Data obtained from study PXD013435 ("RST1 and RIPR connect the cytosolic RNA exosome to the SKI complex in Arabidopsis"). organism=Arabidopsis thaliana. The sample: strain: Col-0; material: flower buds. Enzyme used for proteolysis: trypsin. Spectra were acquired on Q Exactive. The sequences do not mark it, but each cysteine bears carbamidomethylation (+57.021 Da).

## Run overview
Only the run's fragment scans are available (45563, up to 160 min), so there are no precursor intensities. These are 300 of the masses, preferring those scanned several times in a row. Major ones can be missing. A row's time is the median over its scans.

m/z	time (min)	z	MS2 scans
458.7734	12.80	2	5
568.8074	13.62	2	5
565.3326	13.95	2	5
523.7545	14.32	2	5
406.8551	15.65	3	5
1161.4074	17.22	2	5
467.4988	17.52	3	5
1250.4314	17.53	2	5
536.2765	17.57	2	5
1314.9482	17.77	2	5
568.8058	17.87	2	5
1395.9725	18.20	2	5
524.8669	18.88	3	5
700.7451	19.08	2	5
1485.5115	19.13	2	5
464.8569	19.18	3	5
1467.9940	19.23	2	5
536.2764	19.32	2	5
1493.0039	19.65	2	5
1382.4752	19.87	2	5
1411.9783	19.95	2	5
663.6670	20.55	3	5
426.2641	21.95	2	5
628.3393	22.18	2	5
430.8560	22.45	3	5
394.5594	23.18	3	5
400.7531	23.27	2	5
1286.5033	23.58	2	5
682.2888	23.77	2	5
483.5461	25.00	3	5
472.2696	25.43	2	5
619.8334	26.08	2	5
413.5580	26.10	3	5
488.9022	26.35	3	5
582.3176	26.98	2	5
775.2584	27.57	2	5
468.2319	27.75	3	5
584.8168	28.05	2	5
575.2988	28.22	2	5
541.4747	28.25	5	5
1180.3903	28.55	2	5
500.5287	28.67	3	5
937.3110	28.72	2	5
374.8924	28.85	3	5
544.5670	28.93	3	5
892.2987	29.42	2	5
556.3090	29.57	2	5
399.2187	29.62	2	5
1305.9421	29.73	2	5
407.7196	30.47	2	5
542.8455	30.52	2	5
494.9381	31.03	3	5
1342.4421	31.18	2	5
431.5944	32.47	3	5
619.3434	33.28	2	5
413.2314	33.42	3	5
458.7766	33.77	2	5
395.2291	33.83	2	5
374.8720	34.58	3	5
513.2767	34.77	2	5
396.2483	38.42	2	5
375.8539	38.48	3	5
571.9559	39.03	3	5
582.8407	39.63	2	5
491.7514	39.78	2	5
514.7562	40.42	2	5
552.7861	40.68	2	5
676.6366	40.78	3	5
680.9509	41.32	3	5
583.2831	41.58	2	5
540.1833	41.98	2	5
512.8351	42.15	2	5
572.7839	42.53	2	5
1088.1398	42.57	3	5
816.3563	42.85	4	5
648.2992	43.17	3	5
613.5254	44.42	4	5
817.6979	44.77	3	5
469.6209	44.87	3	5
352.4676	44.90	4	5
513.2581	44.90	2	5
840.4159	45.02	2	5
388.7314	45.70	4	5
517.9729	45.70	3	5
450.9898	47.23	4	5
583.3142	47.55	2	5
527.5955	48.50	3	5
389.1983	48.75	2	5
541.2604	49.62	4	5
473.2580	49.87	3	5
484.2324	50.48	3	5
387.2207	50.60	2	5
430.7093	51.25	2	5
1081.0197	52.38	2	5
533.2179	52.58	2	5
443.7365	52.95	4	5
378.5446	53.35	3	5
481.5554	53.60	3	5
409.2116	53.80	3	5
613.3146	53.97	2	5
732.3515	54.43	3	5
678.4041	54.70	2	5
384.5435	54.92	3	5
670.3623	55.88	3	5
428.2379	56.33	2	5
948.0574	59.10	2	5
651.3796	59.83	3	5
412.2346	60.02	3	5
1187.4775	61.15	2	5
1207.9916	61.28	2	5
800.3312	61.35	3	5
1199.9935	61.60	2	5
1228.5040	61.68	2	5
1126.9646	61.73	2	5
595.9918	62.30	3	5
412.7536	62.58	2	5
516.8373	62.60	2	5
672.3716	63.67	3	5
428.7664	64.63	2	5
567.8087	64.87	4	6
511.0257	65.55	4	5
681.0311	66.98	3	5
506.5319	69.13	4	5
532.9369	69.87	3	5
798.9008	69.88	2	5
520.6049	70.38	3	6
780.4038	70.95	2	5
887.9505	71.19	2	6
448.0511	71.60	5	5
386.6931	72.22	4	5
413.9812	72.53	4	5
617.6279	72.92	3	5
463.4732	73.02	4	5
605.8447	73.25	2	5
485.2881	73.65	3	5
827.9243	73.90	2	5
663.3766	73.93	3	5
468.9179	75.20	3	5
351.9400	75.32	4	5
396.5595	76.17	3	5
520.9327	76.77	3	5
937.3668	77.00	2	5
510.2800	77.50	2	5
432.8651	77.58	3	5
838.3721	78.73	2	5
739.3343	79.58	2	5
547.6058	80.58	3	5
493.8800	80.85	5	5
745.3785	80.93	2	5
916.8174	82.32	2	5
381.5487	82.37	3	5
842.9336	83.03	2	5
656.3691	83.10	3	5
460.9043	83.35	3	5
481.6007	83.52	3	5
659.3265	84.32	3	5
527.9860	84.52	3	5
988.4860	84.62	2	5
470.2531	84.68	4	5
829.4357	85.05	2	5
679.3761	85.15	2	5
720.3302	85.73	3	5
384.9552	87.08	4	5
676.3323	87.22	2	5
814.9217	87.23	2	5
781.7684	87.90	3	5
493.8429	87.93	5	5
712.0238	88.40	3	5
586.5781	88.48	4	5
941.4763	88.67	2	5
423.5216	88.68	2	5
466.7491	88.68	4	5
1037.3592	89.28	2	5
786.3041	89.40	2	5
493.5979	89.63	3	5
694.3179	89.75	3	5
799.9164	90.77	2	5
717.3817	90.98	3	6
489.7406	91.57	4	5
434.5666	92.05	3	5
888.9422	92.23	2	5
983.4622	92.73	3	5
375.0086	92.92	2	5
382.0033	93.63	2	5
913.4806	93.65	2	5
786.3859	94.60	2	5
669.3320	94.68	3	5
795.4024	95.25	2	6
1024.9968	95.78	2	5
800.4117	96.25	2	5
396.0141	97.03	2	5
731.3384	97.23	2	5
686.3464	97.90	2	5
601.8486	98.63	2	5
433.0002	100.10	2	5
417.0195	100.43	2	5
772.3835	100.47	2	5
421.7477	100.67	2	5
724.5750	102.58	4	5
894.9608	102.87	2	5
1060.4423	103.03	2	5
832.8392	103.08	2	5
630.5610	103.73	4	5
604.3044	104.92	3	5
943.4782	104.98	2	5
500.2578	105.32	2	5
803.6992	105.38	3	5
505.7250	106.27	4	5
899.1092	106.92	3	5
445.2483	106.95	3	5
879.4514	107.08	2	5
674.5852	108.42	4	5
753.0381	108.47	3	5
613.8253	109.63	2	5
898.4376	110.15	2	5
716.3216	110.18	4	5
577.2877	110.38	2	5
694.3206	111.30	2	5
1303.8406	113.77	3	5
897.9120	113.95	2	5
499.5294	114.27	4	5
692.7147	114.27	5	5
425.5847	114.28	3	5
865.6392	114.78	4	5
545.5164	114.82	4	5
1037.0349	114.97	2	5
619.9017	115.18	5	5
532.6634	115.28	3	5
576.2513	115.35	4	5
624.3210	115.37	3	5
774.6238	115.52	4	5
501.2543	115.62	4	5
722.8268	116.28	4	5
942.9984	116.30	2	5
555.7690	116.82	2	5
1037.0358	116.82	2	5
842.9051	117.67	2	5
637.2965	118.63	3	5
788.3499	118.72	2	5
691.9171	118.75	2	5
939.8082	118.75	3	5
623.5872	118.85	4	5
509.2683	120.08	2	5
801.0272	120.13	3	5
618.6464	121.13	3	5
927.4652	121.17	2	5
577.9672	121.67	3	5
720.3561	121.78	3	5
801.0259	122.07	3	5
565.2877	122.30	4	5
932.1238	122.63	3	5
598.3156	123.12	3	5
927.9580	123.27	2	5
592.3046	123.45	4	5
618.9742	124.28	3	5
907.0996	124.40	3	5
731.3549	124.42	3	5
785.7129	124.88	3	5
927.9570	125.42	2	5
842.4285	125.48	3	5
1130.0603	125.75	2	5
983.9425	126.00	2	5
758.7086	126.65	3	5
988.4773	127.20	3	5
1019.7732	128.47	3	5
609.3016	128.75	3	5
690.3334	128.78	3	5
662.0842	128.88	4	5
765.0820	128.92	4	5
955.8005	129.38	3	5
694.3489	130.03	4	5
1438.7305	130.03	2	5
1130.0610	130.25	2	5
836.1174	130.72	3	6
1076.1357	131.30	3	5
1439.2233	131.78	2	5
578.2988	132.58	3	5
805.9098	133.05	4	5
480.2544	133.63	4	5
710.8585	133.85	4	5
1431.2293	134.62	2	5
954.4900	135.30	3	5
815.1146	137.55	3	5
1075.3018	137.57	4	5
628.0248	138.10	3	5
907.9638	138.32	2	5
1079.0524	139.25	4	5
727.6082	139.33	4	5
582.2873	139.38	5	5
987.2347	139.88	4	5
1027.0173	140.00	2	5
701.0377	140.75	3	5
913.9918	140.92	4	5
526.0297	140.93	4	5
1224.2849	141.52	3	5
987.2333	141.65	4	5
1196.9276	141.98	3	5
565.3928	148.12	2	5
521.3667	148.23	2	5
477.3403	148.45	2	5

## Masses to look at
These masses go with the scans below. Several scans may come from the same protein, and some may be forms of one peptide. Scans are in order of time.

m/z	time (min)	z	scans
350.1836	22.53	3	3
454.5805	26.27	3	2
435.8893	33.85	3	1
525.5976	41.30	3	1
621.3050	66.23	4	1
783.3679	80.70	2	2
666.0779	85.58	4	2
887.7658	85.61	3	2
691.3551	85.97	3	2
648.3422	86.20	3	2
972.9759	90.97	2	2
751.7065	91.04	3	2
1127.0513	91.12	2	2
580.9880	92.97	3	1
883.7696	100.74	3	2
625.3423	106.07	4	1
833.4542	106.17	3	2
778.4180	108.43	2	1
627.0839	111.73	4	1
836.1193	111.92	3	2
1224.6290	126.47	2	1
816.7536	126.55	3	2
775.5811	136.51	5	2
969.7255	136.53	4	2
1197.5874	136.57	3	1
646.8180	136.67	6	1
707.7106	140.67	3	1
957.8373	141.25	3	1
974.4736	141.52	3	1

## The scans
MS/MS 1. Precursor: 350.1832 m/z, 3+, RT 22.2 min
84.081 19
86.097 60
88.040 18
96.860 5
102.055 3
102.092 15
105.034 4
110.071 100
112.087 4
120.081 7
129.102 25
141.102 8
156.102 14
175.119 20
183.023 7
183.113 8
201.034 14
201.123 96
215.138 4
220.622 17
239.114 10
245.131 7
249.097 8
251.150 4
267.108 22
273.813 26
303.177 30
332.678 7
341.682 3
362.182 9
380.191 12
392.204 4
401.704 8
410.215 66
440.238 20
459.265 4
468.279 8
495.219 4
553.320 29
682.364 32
Interpretation: DIHEIHQR at M+1
Posterior probability: 0.99
Lower-ranked matches: none close
Fragment assignments: 175.119 y1+, 303.177 y2+, 440.238 y3+, 220.622 y3++, 553.320 y4+, 682.364 y5+, 341.682 y5++, 410.215 y6++, 273.813 y6+++, 495.219 b4+, 332.678 y5-H2O++, 401.704 y6-NH3++, 88.040 a1+, 201.123 a2+, 239.114 internal-HE-CO, 249.097 internal-HE-H2O, 251.150 internal-IH, 267.108 internal-HE, 362.182 internal-IHE-H2O, 380.191 internal-IHE, 86.097 imm(L/I), 102.055 imm(E), 110.071 imm(H), 112.087 imm(R-NH3)

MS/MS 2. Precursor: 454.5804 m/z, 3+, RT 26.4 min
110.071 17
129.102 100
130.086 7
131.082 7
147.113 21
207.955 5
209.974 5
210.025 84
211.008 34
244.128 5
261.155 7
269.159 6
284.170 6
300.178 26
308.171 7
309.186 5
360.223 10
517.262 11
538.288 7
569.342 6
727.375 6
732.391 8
Interpretation: GTKTEIDEKVNK
Posterior probability: 0.99
Lower-ranked matches: none close
Fragment assignments: 147.113 y1+, 261.155 y2+, 131.082 y2++, 360.223 y3+, 309.186 y5++, 732.391 y6+, 538.288 y9++, 517.262 b5+, 129.102 y1-H2O+, 130.086 y1-NH3+, 244.128 y2-NH3+, 300.178 y5-H2O++, 269.159 b3-H2O+

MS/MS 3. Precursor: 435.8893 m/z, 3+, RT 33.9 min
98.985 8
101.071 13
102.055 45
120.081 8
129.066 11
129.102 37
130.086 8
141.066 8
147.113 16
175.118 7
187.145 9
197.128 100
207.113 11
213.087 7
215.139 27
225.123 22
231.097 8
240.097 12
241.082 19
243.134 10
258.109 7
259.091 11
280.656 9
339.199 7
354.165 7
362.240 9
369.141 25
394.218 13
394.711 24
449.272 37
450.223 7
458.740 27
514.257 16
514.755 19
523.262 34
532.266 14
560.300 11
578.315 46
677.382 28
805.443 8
Interpretation: ELEEQVESSKK
Posterior probability: 0.99
Lower-ranked matches: none close
Fragment assignments: 147.113 y1+, 362.240 y3+, 449.272 y4+, 578.315 y5+, 677.382 y6+, 339.199 y6++, 805.443 y7+, 532.266 y9++, 243.134 b2+, 129.102 y1-H2O+, 130.086 y1-NH3+, 560.300 y5-H2O+, 280.656 y5-H2O++, 394.218 y7-H2O++, 394.711 y7-NH3++, 458.740 y8-H2O++, 523.262 y9-H2O++, 225.123 b2-H2O+, 354.165 b3-H2O+, 102.055 a1+, 215.139 a2+, 231.097 internal-EE-CO, 240.097 internal-EQ-H2O, 241.082 internal-EE-H2O, 258.109 internal-EQ, 259.091 internal-EE, 101.071 imm(Q)

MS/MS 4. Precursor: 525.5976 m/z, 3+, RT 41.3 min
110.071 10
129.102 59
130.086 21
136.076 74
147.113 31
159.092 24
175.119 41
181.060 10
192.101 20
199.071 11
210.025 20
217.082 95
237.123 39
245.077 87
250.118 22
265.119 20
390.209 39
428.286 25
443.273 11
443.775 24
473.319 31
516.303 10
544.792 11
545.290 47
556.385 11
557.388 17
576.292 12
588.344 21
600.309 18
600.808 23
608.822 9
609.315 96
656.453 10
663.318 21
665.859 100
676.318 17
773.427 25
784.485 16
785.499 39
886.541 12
Interpretation: DELQTERDN[Deamidated]GIKR
Posterior probability: 0.98
Lower-ranked matches: none close
Fragment assignments: 175.119 y1+, 473.319 y4+, 588.344 y5+, 545.290 y9++, 609.315 y10++, 665.859 y11++, 245.077 b2+, 600.309 y10-H2O++, 600.808 y10-NH3++, 217.082 a2+

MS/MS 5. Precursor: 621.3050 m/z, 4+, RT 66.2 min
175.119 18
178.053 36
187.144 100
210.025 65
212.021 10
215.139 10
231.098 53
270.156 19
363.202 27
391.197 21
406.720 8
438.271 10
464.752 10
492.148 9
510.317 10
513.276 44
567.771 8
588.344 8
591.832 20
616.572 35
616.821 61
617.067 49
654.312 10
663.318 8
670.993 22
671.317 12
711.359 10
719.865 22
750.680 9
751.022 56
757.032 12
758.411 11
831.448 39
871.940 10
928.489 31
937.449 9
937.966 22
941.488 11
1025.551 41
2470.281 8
Interpretation: TIQEHMSESEQLKESHGVKER
Posterior probability: 0.99
Lower-ranked matches: none close
Fragment assignments: 175.119 y1+, 588.344 y5+, 363.202 y6++, 406.720 y7++, 941.488 y8+, 591.832 y10++, 871.940 y15++, 937.449 y16++, 670.993 y17+++, 567.771 y19++++, 215.139 b2+, 187.144 a2+

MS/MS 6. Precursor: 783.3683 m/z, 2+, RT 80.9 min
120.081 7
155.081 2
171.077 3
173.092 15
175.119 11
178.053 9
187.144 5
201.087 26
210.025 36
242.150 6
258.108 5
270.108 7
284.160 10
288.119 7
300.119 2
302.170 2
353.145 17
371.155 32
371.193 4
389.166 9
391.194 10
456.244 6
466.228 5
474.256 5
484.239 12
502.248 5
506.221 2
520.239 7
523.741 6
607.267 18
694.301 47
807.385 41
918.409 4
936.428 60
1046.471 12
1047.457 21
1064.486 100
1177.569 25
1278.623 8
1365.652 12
Interpretation: AESTIQELSSESER
Posterior probability: 0.99
Lower-ranked matches: none close
Fragment assignments: 175.119 y1+, 391.194 y3+, 520.239 y4+, 607.267 y5+, 694.301 y6+, 807.385 y7+, 936.428 y8+, 1064.486 y9+, 1177.569 y10+, 1278.623 y11+, 1365.652 y12+, 201.087 b2+, 288.119 b3+, 389.166 b4+, 502.248 b5+, 918.409 y8-H2O+, 1046.471 y9-H2O+, 1047.457 y9-NH3+, 523.741 y9-H2O++, 270.108 b3-H2O+, 371.155 b4-H2O+, 484.239 b5-H2O+, 173.092 a2+, 474.256 a5+, 242.150 internal-IQ, 258.108 internal-QE, 284.160 internal-STI-H2O, 302.170 internal-STI, 371.193 internal-IQE

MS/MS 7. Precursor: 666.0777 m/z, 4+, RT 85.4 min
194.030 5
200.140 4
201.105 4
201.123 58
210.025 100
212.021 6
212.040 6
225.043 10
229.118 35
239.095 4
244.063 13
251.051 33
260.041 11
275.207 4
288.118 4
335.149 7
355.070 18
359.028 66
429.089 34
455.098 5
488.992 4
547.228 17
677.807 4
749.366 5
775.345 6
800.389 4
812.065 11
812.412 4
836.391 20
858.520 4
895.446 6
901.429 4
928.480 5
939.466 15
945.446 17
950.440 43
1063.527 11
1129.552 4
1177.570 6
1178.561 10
Interpretation: VESAEEQVKELNQNLNSSEEEKK
Posterior probability: 0.90
Lower-ranked matches: none close
Fragment assignments: 275.207 y2+, 749.366 y6+, 836.391 y7+, 950.440 y8+, 1063.527 y9+, 1177.570 y10+, 895.446 y15++, 229.118 b2+, 1129.552 b10+, 201.123 a2+, 288.118 internal-ESA

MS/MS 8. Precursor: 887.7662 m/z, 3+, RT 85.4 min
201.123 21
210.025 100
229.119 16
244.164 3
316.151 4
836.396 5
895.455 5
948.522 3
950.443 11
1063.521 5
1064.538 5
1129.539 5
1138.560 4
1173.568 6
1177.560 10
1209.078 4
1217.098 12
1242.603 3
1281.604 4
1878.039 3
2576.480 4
Same neutral mass as scan 7, at another charge and at about the same time. The peaks in common include that scan's b2+, b10+, y7+, y8+, y9+, y10+ and y15++.
Interpretation: VESAEEQVKELNQNLNSSEEEKK
Posterior probability: 0.90
Lower-ranked matches: none close
Fragment assignments: 836.396 y7+, 950.443 y8+, 1063.521 y9+, 1177.560 y10+, 895.455 y15++, 1173.568 y20++, 1217.098 y21++, 1281.604 y22++, 229.119 b2+, 316.151 b3+, 1129.539 b10+, 1242.603 b11+, 1064.538 y18-H2O++, 201.123 a2+

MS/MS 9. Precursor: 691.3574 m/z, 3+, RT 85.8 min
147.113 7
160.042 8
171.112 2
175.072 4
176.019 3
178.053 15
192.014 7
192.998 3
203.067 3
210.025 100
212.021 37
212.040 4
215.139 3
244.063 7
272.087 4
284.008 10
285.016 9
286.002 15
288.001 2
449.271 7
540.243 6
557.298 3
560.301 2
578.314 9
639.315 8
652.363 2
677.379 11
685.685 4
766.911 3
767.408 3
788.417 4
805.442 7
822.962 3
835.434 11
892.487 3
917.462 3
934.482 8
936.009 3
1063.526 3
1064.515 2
Against scan 3, this peptide measures about 766.40 Da heavier. Recurring here: scan 3's y1+, y4+, y5+, y6+ and y7+.
Interpretation: DSSIHVKELEEQVESSKK
Posterior probability: 0.99
Lower-ranked matches: none close
Fragment assignments: 147.113 y1+, 449.271 y4+, 578.314 y5+, 677.379 y6+, 805.442 y7+, 934.482 y8+, 1063.526 y9+, 766.911 y13++, 835.434 y14++, 203.067 b2+, 540.243 b5+, 639.315 b6+, 767.408 b7+, 560.301 y5-H2O+, 788.417 y7-NH3+, 917.462 y8-NH3+, 272.087 b3-H2O+, 175.072 a2+, 685.685 parent-NH3+++

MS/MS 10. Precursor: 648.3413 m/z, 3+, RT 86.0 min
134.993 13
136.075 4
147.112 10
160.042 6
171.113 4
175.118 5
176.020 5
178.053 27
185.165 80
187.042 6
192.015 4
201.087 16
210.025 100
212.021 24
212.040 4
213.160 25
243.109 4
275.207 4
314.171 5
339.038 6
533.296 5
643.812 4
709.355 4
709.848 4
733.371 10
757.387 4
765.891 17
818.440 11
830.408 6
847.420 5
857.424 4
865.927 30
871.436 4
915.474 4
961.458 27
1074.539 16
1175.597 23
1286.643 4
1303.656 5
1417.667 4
Interpretation: LVAELNQTLNNAEEEKK
Posterior probability: 0.99
Lower-ranked matches: none close
Fragment assignments: 147.112 y1+, 275.207 y2+, 533.296 y4+, 733.371 y6+, 847.420 y7+, 961.458 y8+, 1074.539 y9+, 1175.597 y10+, 1303.656 y11+, 1417.667 y12+, 709.355 y12++, 765.891 y13++, 830.408 y14++, 865.927 y15++, 915.474 y16++, 213.160 b2+, 1286.643 y11-NH3+, 643.812 y11-NH3++, 757.387 y13-NH3++, 857.424 y15-NH3++, 185.165 a2+, 171.113 internal-VA, 201.087 internal-AE, 243.109 internal-NQ, 314.171 internal-AEL

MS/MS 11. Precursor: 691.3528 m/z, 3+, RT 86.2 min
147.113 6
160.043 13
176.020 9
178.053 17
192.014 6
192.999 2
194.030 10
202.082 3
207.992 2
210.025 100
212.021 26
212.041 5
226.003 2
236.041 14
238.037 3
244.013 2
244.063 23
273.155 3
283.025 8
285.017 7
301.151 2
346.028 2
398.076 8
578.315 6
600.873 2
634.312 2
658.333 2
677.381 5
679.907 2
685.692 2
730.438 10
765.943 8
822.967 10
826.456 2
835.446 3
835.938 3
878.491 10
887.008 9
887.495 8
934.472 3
The same precursor as scan 9 and at about the same time. The peaks in common include that scan's y1+, y5+, y6+, y8+ and y14++.
Interpretation: DSSIHVKELEEQVESSKK
Posterior probability: 0.90
Lower-ranked matches: none close
Fragment assignments: 147.113 y1+, 578.315 y5+, 677.381 y6+, 934.472 y8+, 835.446 y14++, 634.312 b11++

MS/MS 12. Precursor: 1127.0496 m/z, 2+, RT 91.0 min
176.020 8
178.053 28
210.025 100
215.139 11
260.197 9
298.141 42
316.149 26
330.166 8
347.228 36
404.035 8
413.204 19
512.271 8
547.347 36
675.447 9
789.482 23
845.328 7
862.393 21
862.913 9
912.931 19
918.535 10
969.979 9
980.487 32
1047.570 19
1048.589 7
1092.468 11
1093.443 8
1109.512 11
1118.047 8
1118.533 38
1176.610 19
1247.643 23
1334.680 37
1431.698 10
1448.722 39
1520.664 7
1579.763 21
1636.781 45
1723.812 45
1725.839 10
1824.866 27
Interpretation: VSELTSGMNSAEEENKSLSLK
Posterior probability: 0.99
Lower-ranked matches: none close
Fragment assignments: 260.197 y2+, 347.228 y3+, 547.347 y5+, 675.447 y6+, 789.482 y7+, 918.535 y8+, 1047.570 y9+, 1176.610 y10+, 1247.643 y11+, 1334.680 y12+, 1448.722 y13+, 1579.763 y14+, 1636.781 y15+, 1723.812 y16+, 1824.866 y17+, 912.931 y17++, 316.149 b3+, 1431.698 y13-NH3+, 298.141 b3-H2O+, 512.271 b5-H2O+, 1118.047 parent-H2O++, 1118.533 parent-NH3++, 215.139 internal-LT, 330.166 internal-SEL

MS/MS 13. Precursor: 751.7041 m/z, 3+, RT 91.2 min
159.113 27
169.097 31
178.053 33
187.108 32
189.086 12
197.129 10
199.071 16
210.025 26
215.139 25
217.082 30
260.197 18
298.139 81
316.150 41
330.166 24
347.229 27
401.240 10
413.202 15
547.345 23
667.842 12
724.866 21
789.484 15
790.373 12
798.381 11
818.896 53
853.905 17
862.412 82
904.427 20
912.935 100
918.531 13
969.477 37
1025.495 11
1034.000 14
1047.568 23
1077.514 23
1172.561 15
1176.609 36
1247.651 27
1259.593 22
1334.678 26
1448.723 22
Same neutral mass as scan 12, at another charge and at about the same time. Recurring here: that scan's y7+, y8+, y9+, y10+, y11+, y12+, y13+ and y17++.
Interpretation: VSELTSGMNSAEEENKSLSLK
Posterior probability: 0.99
Lower-ranked matches: none close
Fragment assignments: 260.197 y2+, 347.229 y3+, 547.345 y5+, 789.484 y7+, 918.531 y8+, 1047.568 y9+, 1176.609 y10+, 1247.651 y11+, 1334.678 y12+, 667.842 y12++, 1448.723 y13+, 724.866 y13++, 818.896 y15++, 862.412 y16++, 912.935 y17++, 969.477 y18++, 1034.000 y19++, 1077.514 y20++, 187.108 b2+, 316.150 b3+, 853.905 y16-NH3++, 904.427 y17-NH3++, 1025.495 y19-NH3++, 169.097 b2-H2O+, 298.139 b3-H2O+, 159.113 a2+, 189.086 internal-TS, 197.129 internal-LT-H2O, 199.071 internal-SE-H2O, 215.139 internal-LT, 217.082 internal-SE, 330.166 internal-SEL, 401.240 internal-SLSL

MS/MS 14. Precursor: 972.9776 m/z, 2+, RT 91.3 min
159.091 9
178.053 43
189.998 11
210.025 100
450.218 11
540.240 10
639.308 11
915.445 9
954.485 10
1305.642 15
Interpretation: DSSIHVKELEEQVESSK at M+1
Posterior probability: 0.60
Lower-ranked matches: none close
Fragment assignments: 450.218 y4+, 1305.642 y11+, 540.240 b5+, 639.308 b6+

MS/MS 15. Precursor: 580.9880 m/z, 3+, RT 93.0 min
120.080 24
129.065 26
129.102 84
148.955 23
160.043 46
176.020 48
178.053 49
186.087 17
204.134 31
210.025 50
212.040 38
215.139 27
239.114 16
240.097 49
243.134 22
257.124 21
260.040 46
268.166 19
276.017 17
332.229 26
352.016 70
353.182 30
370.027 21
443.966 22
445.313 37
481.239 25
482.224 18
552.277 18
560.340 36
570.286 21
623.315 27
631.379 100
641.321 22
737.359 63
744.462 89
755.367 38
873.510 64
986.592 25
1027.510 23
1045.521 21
Interpretation: QQIEAANLEIADLKGK
Posterior probability: 0.99
Lower-ranked matches: none close
Fragment assignments: 204.134 y2+, 332.229 y3+, 445.313 y4+, 560.340 y5+, 631.379 y6+, 744.462 y7+, 873.510 y8+, 986.592 y9+, 257.124 b2+, 570.286 b5+, 641.321 b6+, 755.367 b7+, 129.102 y1-H2O+, 239.114 b2-H2O+, 240.097 b2-NH3+, 353.182 b3-NH3+, 481.239 b4-H2O+, 482.224 b4-NH3+, 552.277 b5-H2O+, 623.315 b6-H2O+, 737.359 b7-H2O+, 186.087 internal-AN, 215.139 internal-IE-CO, 243.134 internal-IE

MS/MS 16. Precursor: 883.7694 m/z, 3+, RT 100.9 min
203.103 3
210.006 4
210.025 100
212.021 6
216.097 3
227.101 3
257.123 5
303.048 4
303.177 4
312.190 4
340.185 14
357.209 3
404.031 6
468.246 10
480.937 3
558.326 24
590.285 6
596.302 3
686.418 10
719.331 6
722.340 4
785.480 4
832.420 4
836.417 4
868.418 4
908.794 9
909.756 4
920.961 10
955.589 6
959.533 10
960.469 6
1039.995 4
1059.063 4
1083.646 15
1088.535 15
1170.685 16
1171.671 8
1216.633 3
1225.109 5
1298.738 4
Interpretation: TTSDQLKDETSNLKQQLEASEQR
Posterior probability: 0.90
Lower-ranked matches: none close
Fragment assignments: 303.177 y2+, 590.285 y5+, 719.331 y6+, 832.420 y7+, 960.469 y8+, 1088.535 y9+, 1216.633 y10+, 1059.063 y18++, 203.103 b2+, 836.417 b15-H2O++

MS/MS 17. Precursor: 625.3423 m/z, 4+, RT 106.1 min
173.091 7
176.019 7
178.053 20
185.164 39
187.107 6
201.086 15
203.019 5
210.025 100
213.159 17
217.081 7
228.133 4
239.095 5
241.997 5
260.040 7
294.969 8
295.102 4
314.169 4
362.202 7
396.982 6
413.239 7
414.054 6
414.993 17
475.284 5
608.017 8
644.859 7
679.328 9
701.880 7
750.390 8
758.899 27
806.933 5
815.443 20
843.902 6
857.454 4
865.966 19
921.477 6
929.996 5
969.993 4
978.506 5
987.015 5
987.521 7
Interpretation: LVAELNQTLNNAEEEKKVLSQK
Posterior probability: 0.99
Lower-ranked matches: none close
Fragment assignments: 362.202 y3+, 475.284 y4+, 644.859 y11++, 701.880 y12++, 758.899 y13++, 815.443 y14++, 865.966 y15++, 929.996 y16++, 987.015 y17++, 213.159 b2+, 413.239 b4+, 173.091 y3-NH3++, 750.390 y13-NH3++, 806.933 y14-NH3++, 857.454 y15-NH3++, 921.477 y16-NH3++, 978.506 y17-NH3++, 185.164 a2+, 201.086 internal-AE, 228.133 internal-LN, 314.169 internal-AEL, 987.521 y17++ M+1

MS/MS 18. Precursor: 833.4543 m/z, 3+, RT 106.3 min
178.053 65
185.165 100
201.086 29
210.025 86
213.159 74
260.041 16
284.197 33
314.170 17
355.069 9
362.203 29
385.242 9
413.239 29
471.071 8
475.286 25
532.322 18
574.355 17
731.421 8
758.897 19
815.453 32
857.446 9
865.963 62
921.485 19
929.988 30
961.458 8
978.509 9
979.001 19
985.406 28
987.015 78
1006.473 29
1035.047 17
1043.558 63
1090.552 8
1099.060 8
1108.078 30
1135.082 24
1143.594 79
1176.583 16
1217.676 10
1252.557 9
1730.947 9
The same neutral mass as scan 17, in a different charge state and at about the same time. Shared peaks include scan 17's b4+, y3+, y4+, y13++, y14++, y15++, y16++ and y17++.
Interpretation: LVAELNQTLNNAEEEKKVLSQK
Posterior probability: 0.99
Lower-ranked matches: none close
Fragment assignments: 362.203 y3+, 475.286 y4+, 574.355 y5+, 1217.676 y10+, 758.897 y13++, 815.453 y14++, 1730.947 y15+, 865.963 y15++, 929.988 y16++, 987.015 y17++, 1043.558 y18++, 1108.078 y19++, 1143.594 y20++, 213.159 b2+, 284.197 b3+, 413.239 b4+, 857.446 y15-NH3++, 921.485 y16-NH3++, 978.509 y17-NH3++, 1035.047 y18-NH3++, 1099.060 y19-H2O++, 1135.082 y20-NH3++, 185.165 a2+, 385.242 a4+, 201.086 internal-AE, 314.170 internal-AEL

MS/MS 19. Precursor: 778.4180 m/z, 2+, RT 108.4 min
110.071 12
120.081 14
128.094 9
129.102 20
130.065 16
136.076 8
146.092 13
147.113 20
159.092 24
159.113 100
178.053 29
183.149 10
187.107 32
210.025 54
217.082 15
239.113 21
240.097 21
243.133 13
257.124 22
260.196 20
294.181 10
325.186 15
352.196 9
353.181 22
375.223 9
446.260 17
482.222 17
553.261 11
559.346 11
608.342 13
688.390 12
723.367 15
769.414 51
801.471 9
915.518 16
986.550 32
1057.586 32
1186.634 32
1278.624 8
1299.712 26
Relative to scan 15, this peptide measures about 185.12 Da lighter. Recurring here: that scan's b2+. Shifted by that mass: that scan's y3+ to 147.113 (y1+ here), y4+ to 260.196 (y2+ here), y5+ to 375.223 (y3+ here), y6+ to 446.260 (y4+ here), y7+ to 559.346 (y5+ here).
Interpretation: QQIEAANLEIADLK
Posterior probability: 0.99
Lower-ranked matches: none close
Fragment assignments: 147.113 y1+, 260.196 y2+, 375.223 y3+, 446.260 y4+, 559.346 y5+, 688.390 y6+, 801.471 y7+, 915.518 y8+, 986.550 y9+, 1057.586 y10+, 1186.634 y11+, 1299.712 y12+, 257.124 b2+, 129.102 y1-H2O+, 239.113 b2-H2O+, 240.097 b2-NH3+, 352.196 b3-H2O+, 353.181 b3-NH3+, 482.222 b4-NH3+, 553.261 b5-NH3+, 1278.624 b12-H2O+, 769.414 parent-H2O++, 243.133 internal-IE

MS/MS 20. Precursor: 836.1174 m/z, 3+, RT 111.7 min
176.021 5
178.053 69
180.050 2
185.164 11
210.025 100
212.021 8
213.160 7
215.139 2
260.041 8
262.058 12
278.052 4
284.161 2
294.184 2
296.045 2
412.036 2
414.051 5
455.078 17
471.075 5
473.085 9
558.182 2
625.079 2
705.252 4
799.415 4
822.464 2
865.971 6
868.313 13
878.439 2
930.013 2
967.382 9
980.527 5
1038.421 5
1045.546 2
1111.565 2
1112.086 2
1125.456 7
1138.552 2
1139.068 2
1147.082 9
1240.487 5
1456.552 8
Interpretation: LVADFTQSLNNAEEEKKLLSQK at M+1
Posterior probability: 0.85
Lower-ranked matches: none close
Fragment assignments: 822.464 y14++, 865.971 y15++, 930.013 y16++, 980.527 y17++, 1111.565 y19++, 1147.082 y20++, 213.160 b2+, 1045.546 y18-NH3++, 1138.552 y20-NH3++, 185.164 a2+

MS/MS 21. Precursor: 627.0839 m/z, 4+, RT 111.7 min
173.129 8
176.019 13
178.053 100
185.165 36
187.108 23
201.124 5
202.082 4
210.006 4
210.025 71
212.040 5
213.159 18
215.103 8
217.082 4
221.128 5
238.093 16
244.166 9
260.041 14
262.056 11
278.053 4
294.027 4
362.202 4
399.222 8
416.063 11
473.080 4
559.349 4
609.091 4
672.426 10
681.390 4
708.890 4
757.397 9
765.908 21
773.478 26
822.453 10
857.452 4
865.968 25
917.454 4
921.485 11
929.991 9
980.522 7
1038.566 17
Interpretation: LVADFTQSLNNAEEEKKLLSQK
Posterior probability: 0.90
Lower-ranked matches: none close
Fragment assignments: 362.202 y3+, 708.890 y12++, 765.908 y13++, 822.453 y14++, 865.968 y15++, 929.991 y16++, 980.522 y17++, 213.159 b2+, 399.222 b4+, 857.452 y15-NH3++, 921.485 y16-NH3++, 757.397 b7-H2O+, 185.165 a2+

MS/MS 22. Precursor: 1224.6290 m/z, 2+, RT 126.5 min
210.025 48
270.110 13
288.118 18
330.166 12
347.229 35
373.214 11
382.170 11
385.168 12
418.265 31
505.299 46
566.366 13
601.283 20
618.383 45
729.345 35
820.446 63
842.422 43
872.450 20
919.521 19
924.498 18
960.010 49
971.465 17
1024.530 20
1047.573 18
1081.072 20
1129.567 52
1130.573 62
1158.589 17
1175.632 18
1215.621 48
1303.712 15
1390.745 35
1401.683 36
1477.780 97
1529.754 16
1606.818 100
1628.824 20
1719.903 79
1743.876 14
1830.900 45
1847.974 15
Interpretation: ASELEAQLESSKQQVSDLSASLK
Posterior probability: 0.99
Lower-ranked matches: none close
Fragment assignments: 347.229 y3+, 418.265 y4+, 505.299 y5+, 618.383 y6+, 820.446 y8+, 919.521 y9+, 1047.573 y10+, 1175.632 y11+, 1303.712 y12+, 1390.745 y13+, 1477.780 y14+, 1606.818 y15+, 1719.903 y16+, 1847.974 y17+, 924.498 y17++, 960.010 y18++, 1024.530 y19++, 1081.072 y20++, 288.118 b3+, 601.283 b6+, 729.345 b7+, 842.422 b8+, 971.465 b9+, 1401.683 b13+, 1529.754 b14+, 1628.824 b15+, 1830.900 b17+, 1158.589 y11-NH3+, 270.110 b3-H2O+, 1215.621 parent-H2O++, 330.166 internal-SEL

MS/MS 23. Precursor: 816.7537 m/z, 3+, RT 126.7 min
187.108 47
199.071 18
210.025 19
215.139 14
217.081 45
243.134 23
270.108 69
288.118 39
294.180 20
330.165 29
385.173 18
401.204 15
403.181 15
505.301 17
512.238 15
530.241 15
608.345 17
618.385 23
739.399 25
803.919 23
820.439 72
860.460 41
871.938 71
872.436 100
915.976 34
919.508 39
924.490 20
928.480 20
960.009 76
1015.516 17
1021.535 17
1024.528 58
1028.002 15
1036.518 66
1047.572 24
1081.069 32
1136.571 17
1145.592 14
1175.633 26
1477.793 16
The same neutral mass as scan 22, in a different charge state and at about the same time. Shared peaks include that scan's y9+, y10+, y11+, y14+, y17++, y18++, y19++ and y20++.
Interpretation: ASELEAQLESSKQQVSDLSASLK
Posterior probability: 0.99
Lower-ranked matches: none close
Fragment assignments: 505.301 y5+, 618.385 y6+, 820.439 y8+, 919.508 y9+, 1047.572 y10+, 1175.633 y11+, 1477.793 y14+, 739.399 y14++, 803.919 y15++, 860.460 y16++, 924.490 y17++, 960.009 y18++, 1024.528 y19++, 1081.069 y20++, 1145.592 y21++, 288.118 b3+, 401.204 b4+, 530.241 b5+, 915.976 y17-NH3++, 1015.516 y19-H2O++, 1136.571 y21-H2O++, 270.108 b3-H2O+, 512.238 b5-H2O+, 187.108 internal-VS, 199.071 internal-SE-H2O, 215.139 internal-EL-CO, 217.081 internal-SE, 243.134 internal-EL, 330.165 internal-SEL, 403.181 internal-SDLS

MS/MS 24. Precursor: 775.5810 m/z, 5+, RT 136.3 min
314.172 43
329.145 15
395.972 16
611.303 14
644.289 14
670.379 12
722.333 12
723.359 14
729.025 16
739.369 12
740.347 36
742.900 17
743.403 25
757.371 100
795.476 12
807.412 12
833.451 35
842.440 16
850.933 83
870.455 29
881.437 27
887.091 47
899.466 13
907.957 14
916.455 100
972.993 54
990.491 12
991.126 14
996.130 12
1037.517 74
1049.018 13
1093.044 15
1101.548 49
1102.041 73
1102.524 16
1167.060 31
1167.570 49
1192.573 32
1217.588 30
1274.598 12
Interpretation: IAELSNEIQEAQNTMQELMSESGQLKESHSVKER
Posterior probability: 0.90
Lower-ranked matches: none close
Fragment assignments: 842.440 y7+, 742.900 y13++, 807.412 y14++, 850.933 y15++, 916.455 y16++, 611.303 y16+++, 972.993 y17++, 1037.517 y18++, 1101.548 y19++, 1167.060 y20++, 1217.588 y21++, 1274.598 y22++, 314.172 b3+, 757.371 b7+, 870.455 b8+, 1093.044 y19-NH3++, 739.369 b7-H2O+, 740.347 b7-NH3+, 329.145 internal-QEA, 743.403 y13++ M+1, 1102.041 y19++ M+1, 1167.570 y20++ M+1

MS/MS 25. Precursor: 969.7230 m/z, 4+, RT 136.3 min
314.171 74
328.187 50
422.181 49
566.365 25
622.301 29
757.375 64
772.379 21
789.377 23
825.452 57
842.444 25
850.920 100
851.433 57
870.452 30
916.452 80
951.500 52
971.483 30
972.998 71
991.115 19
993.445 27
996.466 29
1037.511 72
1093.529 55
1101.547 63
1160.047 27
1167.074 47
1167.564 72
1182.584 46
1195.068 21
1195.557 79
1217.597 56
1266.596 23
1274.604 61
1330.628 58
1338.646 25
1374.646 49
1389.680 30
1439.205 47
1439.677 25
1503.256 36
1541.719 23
Interpretation: IAELSNEIQEAQNTMQELMSESGQLKESHSVKER at M+2
Posterior probability: 0.85
Lower-ranked matches: none close
Fragment assignments: 842.444 y7+, 971.483 y8+, 850.920 y15++, 916.452 y16++, 972.998 y17++, 1037.511 y18++, 1101.547 y19++, 1167.074 y20++, 1217.597 y21++, 1274.604 y22++, 1338.646 y23++, 314.171 b3+, 757.375 b7+, 870.452 b8+, 1541.719 b14+

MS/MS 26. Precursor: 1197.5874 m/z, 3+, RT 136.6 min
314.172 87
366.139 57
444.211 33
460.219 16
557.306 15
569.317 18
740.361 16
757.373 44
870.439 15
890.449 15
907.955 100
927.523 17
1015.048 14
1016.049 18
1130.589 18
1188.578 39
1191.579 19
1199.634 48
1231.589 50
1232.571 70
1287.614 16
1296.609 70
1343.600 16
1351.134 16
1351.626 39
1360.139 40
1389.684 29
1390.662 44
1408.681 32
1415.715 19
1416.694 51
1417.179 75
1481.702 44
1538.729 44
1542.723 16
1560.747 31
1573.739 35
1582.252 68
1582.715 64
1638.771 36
Interpretation: IAELSNEIQEAQNTMQELMSESGQLKESHSVK at M+2
Posterior probability: 0.55
Lower-ranked matches: IAELSNEIQ[Deamidated]EAQNTMQELMSESGQLKESHSVK at M+1 (0.15); IAELSNEIQEAQN[Deamidated]TMQELMSESGQLKESHSVK at M+1 (0.10)
Fragment assignments (first sequence): 557.306 y5+, 927.523 y8+, 1199.634 y11+, 1415.715 y13+, 1231.589 y22++, 1360.139 y24++, 314.172 b3+, 757.373 b7+, 1351.134 y24-H2O++, 1351.626 y24-NH3++, 444.211 internal-ELSN

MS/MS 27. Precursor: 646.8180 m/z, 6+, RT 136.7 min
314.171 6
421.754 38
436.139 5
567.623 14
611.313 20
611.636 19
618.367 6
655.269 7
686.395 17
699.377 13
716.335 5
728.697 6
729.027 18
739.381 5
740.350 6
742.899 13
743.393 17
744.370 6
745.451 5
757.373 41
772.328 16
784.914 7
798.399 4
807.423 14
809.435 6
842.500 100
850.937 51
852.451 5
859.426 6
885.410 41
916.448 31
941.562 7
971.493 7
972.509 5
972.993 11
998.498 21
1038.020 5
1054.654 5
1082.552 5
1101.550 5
Interpretation: IAELSNEIQEAQNTMQELMSESGQLKESHSVKER at M+2
Posterior probability: 0.85
Lower-ranked matches: none close
Fragment assignments: 618.367 y5+, 971.493 y8+, 699.377 y12++, 742.899 y13++, 807.423 y14++, 850.937 y15++, 567.623 y15+++, 916.448 y16++, 611.313 y16+++, 972.993 y17++, 1101.550 y19++, 314.171 b3+, 757.373 b7+, 998.498 b9+, 1082.552 y9-NH3+, 798.399 y14-H2O++, 740.350 b7-NH3+, 852.451 b8-H2O+

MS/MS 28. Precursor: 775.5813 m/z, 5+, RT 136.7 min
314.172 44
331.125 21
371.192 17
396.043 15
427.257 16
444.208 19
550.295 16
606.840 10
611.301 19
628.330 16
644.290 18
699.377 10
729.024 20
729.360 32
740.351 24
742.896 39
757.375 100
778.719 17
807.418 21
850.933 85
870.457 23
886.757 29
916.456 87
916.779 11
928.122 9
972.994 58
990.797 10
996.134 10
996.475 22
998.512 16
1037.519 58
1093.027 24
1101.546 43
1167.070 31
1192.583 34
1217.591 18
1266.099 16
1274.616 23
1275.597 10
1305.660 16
The same precursor as scan 24 and at about the same time. Shared peaks include scan 24's y16++, y16+++, y17++, y18++, y19++, y20++, y21++ and y22++.
Interpretation: IAELSNEIQEAQNTMQELMSESGQLKESHSVKER
Posterior probability: 0.99
Lower-ranked matches: none close
Fragment assignments: 550.295 y9++, 606.840 y10++, 699.377 y12++, 742.896 y13++, 807.418 y14++, 850.933 y15++, 916.456 y16++, 611.301 y16+++, 972.994 y17++, 1037.519 y18++, 1101.546 y19++, 1167.070 y20++, 1217.591 y21++, 1274.616 y22++, 314.172 b3+, 427.257 b4+, 628.330 b6+, 757.375 b7+, 870.457 b8+, 998.512 b9+, 1093.027 y19-NH3++, 1266.099 y22-NH3++, 740.351 b7-NH3+, 331.125 internal-SNE, 371.192 internal-EIQ, 444.208 internal-ELSN

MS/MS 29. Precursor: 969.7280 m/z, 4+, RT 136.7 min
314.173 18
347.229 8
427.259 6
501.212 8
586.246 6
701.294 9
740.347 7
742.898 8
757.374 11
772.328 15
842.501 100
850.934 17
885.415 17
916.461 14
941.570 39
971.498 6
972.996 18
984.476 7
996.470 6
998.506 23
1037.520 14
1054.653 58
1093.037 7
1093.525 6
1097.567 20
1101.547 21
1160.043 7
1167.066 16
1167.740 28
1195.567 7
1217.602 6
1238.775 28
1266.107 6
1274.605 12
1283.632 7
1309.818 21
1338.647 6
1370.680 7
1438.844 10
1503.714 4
Interpretation: IAELSNEIQEAQNTMQELMSESGQLKESHSVKER at M+2
Posterior probability: 0.90
Lower-ranked matches: none close
Fragment assignments: 971.498 y8+, 742.898 y13++, 850.934 y15++, 916.461 y16++, 972.996 y17++, 1037.520 y18++, 1101.547 y19++, 1167.066 y20++, 1217.602 y21++, 1274.605 y22++, 1338.647 y23++, 314.173 b3+, 427.259 b4+, 757.374 b7+, 998.506 b9+, 1093.037 y19-NH3++, 1266.107 y22-NH3++, 740.347 b7-NH3+

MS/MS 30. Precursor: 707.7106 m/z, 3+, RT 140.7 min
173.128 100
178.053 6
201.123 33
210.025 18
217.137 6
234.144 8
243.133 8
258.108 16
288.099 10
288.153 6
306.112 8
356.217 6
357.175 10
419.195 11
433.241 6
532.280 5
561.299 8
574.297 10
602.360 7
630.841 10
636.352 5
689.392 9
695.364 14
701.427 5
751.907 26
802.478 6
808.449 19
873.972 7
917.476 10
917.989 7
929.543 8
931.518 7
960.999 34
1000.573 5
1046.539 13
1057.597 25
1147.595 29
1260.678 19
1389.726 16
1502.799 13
Interpretation: SLSSMILEITDELKQAQSK
Posterior probability: 0.99
Lower-ranked matches: none close
Fragment assignments: 234.144 y2+, 433.241 y4+, 561.299 y5+, 689.392 y6+, 802.478 y7+, 931.518 y8+, 1046.539 y9+, 1147.595 y10+, 574.297 y10++, 1260.678 y11+, 630.841 y11++, 1389.726 y12+, 695.364 y12++, 1502.799 y13+, 751.907 y13++, 808.449 y14++, 873.972 y15++, 917.476 y16++, 960.999 y17++, 201.123 b2+, 288.153 b3+, 357.175 b4-H2O+, 173.128 a2+, 243.133 internal-LE, 288.099 internal-SSM-H2O, 306.112 internal-SSM, 356.217 internal-ILE, 419.195 internal-LSSM
Probable second peptide in the scan: AADVGADLVGKIER (2+), giving 258.108 b3+, 602.360 y5+, 701.427 y6+, 929.543 y8+, 1000.573 y9+, 1057.597 y10+

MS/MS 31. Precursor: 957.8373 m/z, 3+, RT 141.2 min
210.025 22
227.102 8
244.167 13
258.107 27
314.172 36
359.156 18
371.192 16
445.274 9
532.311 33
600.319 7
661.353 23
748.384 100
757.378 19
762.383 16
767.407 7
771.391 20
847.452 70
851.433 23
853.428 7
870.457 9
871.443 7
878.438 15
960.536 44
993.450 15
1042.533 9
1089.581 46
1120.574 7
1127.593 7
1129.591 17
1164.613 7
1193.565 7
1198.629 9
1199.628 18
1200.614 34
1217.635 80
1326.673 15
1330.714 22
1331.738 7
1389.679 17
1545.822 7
Interpretation: IAELSNEIKEAQNTIQELVSESGQLK
Posterior probability: 0.99
Lower-ranked matches: none close
Fragment assignments: 445.274 y4+, 532.311 y5+, 661.353 y6+, 748.384 y7+, 847.452 y8+, 960.536 y9+, 1089.581 y10+, 1217.635 y11+, 1330.714 y12+, 1545.822 y14+, 314.172 b3+, 757.378 b7+, 870.457 b8+, 1127.593 b10+, 1198.629 b11+, 1326.673 b12+, 771.391 b14++, 1199.628 y11-H2O+, 1200.614 y11-NH3+, 600.319 y11-H2O++, 853.428 b8-NH3+, 762.383 b14-H2O++, 258.107 internal-QE, 371.192 internal-IQE

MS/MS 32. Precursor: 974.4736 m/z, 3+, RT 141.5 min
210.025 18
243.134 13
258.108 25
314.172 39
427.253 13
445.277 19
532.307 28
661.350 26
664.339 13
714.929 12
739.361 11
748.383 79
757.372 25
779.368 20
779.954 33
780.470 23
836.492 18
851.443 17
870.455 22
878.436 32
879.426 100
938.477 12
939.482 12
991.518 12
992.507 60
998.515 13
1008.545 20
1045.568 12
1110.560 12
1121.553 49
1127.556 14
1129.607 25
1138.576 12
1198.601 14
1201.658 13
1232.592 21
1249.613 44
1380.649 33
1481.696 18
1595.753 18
Compared with scan 24, the neutral mass is about 952.47 Da lighter. Shared peaks include scan 24's b3+, b7+ and b8+.
Interpretation: IAELSNEIQEAQNTMQELMSESGQLK
Posterior probability: 0.90
Lower-ranked matches: none close
Fragment assignments: 445.277 y4+, 532.307 y5+, 661.350 y6+, 748.383 y7+, 879.426 y8+, 992.507 y9+, 1121.553 y10+, 1249.613 y11+, 1380.649 y12+, 1481.696 y13+, 1595.753 y14+, 314.172 b3+, 427.253 b4+, 757.372 b7+, 870.455 b8+, 998.515 b9+, 1127.556 b10+, 1198.601 b11+, 1232.592 y11-NH3+, 739.361 b7-H2O+, 243.134 internal-EL, 258.108 internal-QE

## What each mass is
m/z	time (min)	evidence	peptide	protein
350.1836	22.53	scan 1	DIHEIHQR at M+1	CIP1
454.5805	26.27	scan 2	GTKTEIDEKVNK	CIP1
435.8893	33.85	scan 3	ELEEQVESSKK	CIP1
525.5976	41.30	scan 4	DELQTERDN[Deamidated]GIKR	CIP1
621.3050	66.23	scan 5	TIQEHMSESEQLKESHGVKER	CIP1
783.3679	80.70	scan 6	AESTIQELSSESER	CIP1
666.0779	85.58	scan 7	VESAEEQVKELNQNLNSSEEEKK	CIP1
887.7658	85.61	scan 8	VESAEEQVKELNQNLNSSEEEKK	CIP1
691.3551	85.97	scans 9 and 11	DSSIHVKELEEQVESSKK	CIP1
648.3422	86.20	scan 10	LVAELNQTLNNAEEEKK	CIP1
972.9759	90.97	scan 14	DSSIHVKELEEQVESSK at M+1 (uncertain)	CIP1, if the peptide is right
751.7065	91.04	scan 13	VSELTSGMNSAEEENKSLSLK	CIP1
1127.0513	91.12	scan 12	VSELTSGMNSAEEENKSLSLK	CIP1
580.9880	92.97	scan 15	QQIEAANLEIADLKGK	CIP1
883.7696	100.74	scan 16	TTSDQLKDETSNLKQQLEASEQR	CIP1
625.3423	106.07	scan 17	LVAELNQTLNNAEEEKKVLSQK	CIP1
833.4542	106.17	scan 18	LVAELNQTLNNAEEEKKVLSQK	CIP1
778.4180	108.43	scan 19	QQIEAANLEIADLK	CIP1
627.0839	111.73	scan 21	LVADFTQSLNNAEEEKKLLSQK	CIP1
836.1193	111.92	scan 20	LVADFTQSLNNAEEEKKLLSQK at M+1	CIP1
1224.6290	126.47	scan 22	ASELEAQLESSKQQVSDLSASLK	CIP1
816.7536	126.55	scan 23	ASELEAQLESSKQQVSDLSASLK	CIP1
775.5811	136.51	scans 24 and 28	IAELSNEIQEAQNTMQELMSESGQLKESHSVKER	CIP1
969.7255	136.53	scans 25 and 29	IAELSNEIQEAQNTMQELMSESGQLKESHSVKER at M+2	CIP1
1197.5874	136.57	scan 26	IAELSNEIQEAQNTMQELMSESGQLKESHSVK at M+2 (uncertain)	CIP1, if the peptide is right
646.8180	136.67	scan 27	IAELSNEIQEAQNTMQELMSESGQLKESHSVKER at M+2	CIP1
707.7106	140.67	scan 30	SLSSMILEITDELKQAQSK	CIP1
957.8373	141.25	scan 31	IAELSNEIKEAQNTIQELVSESGQLK	CIP1
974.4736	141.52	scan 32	IAELSNEIQEAQNTMQELMSESGQLK	CIP1

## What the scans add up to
- Scans 1, 2, 3, 4, 5, 6, 7, 8, 9, 10, 11, 12, 13, 15, 16, 17, 18, 19, 20, 21, 22, 23, 24, 25, 27, 28, 29, 30, 31 and 32: 20 peptides of COP1-interactive protein 1 (CIP1, F4JZY1). These scans cover residues 28-39, 133-148, 227-239, 252-295, 362-417, 424-431, 437-459, 520-585, 728-748, 798-816, 863-885 and 901-914 of its 1586 residues. Scans 14 and 26 may belong here too.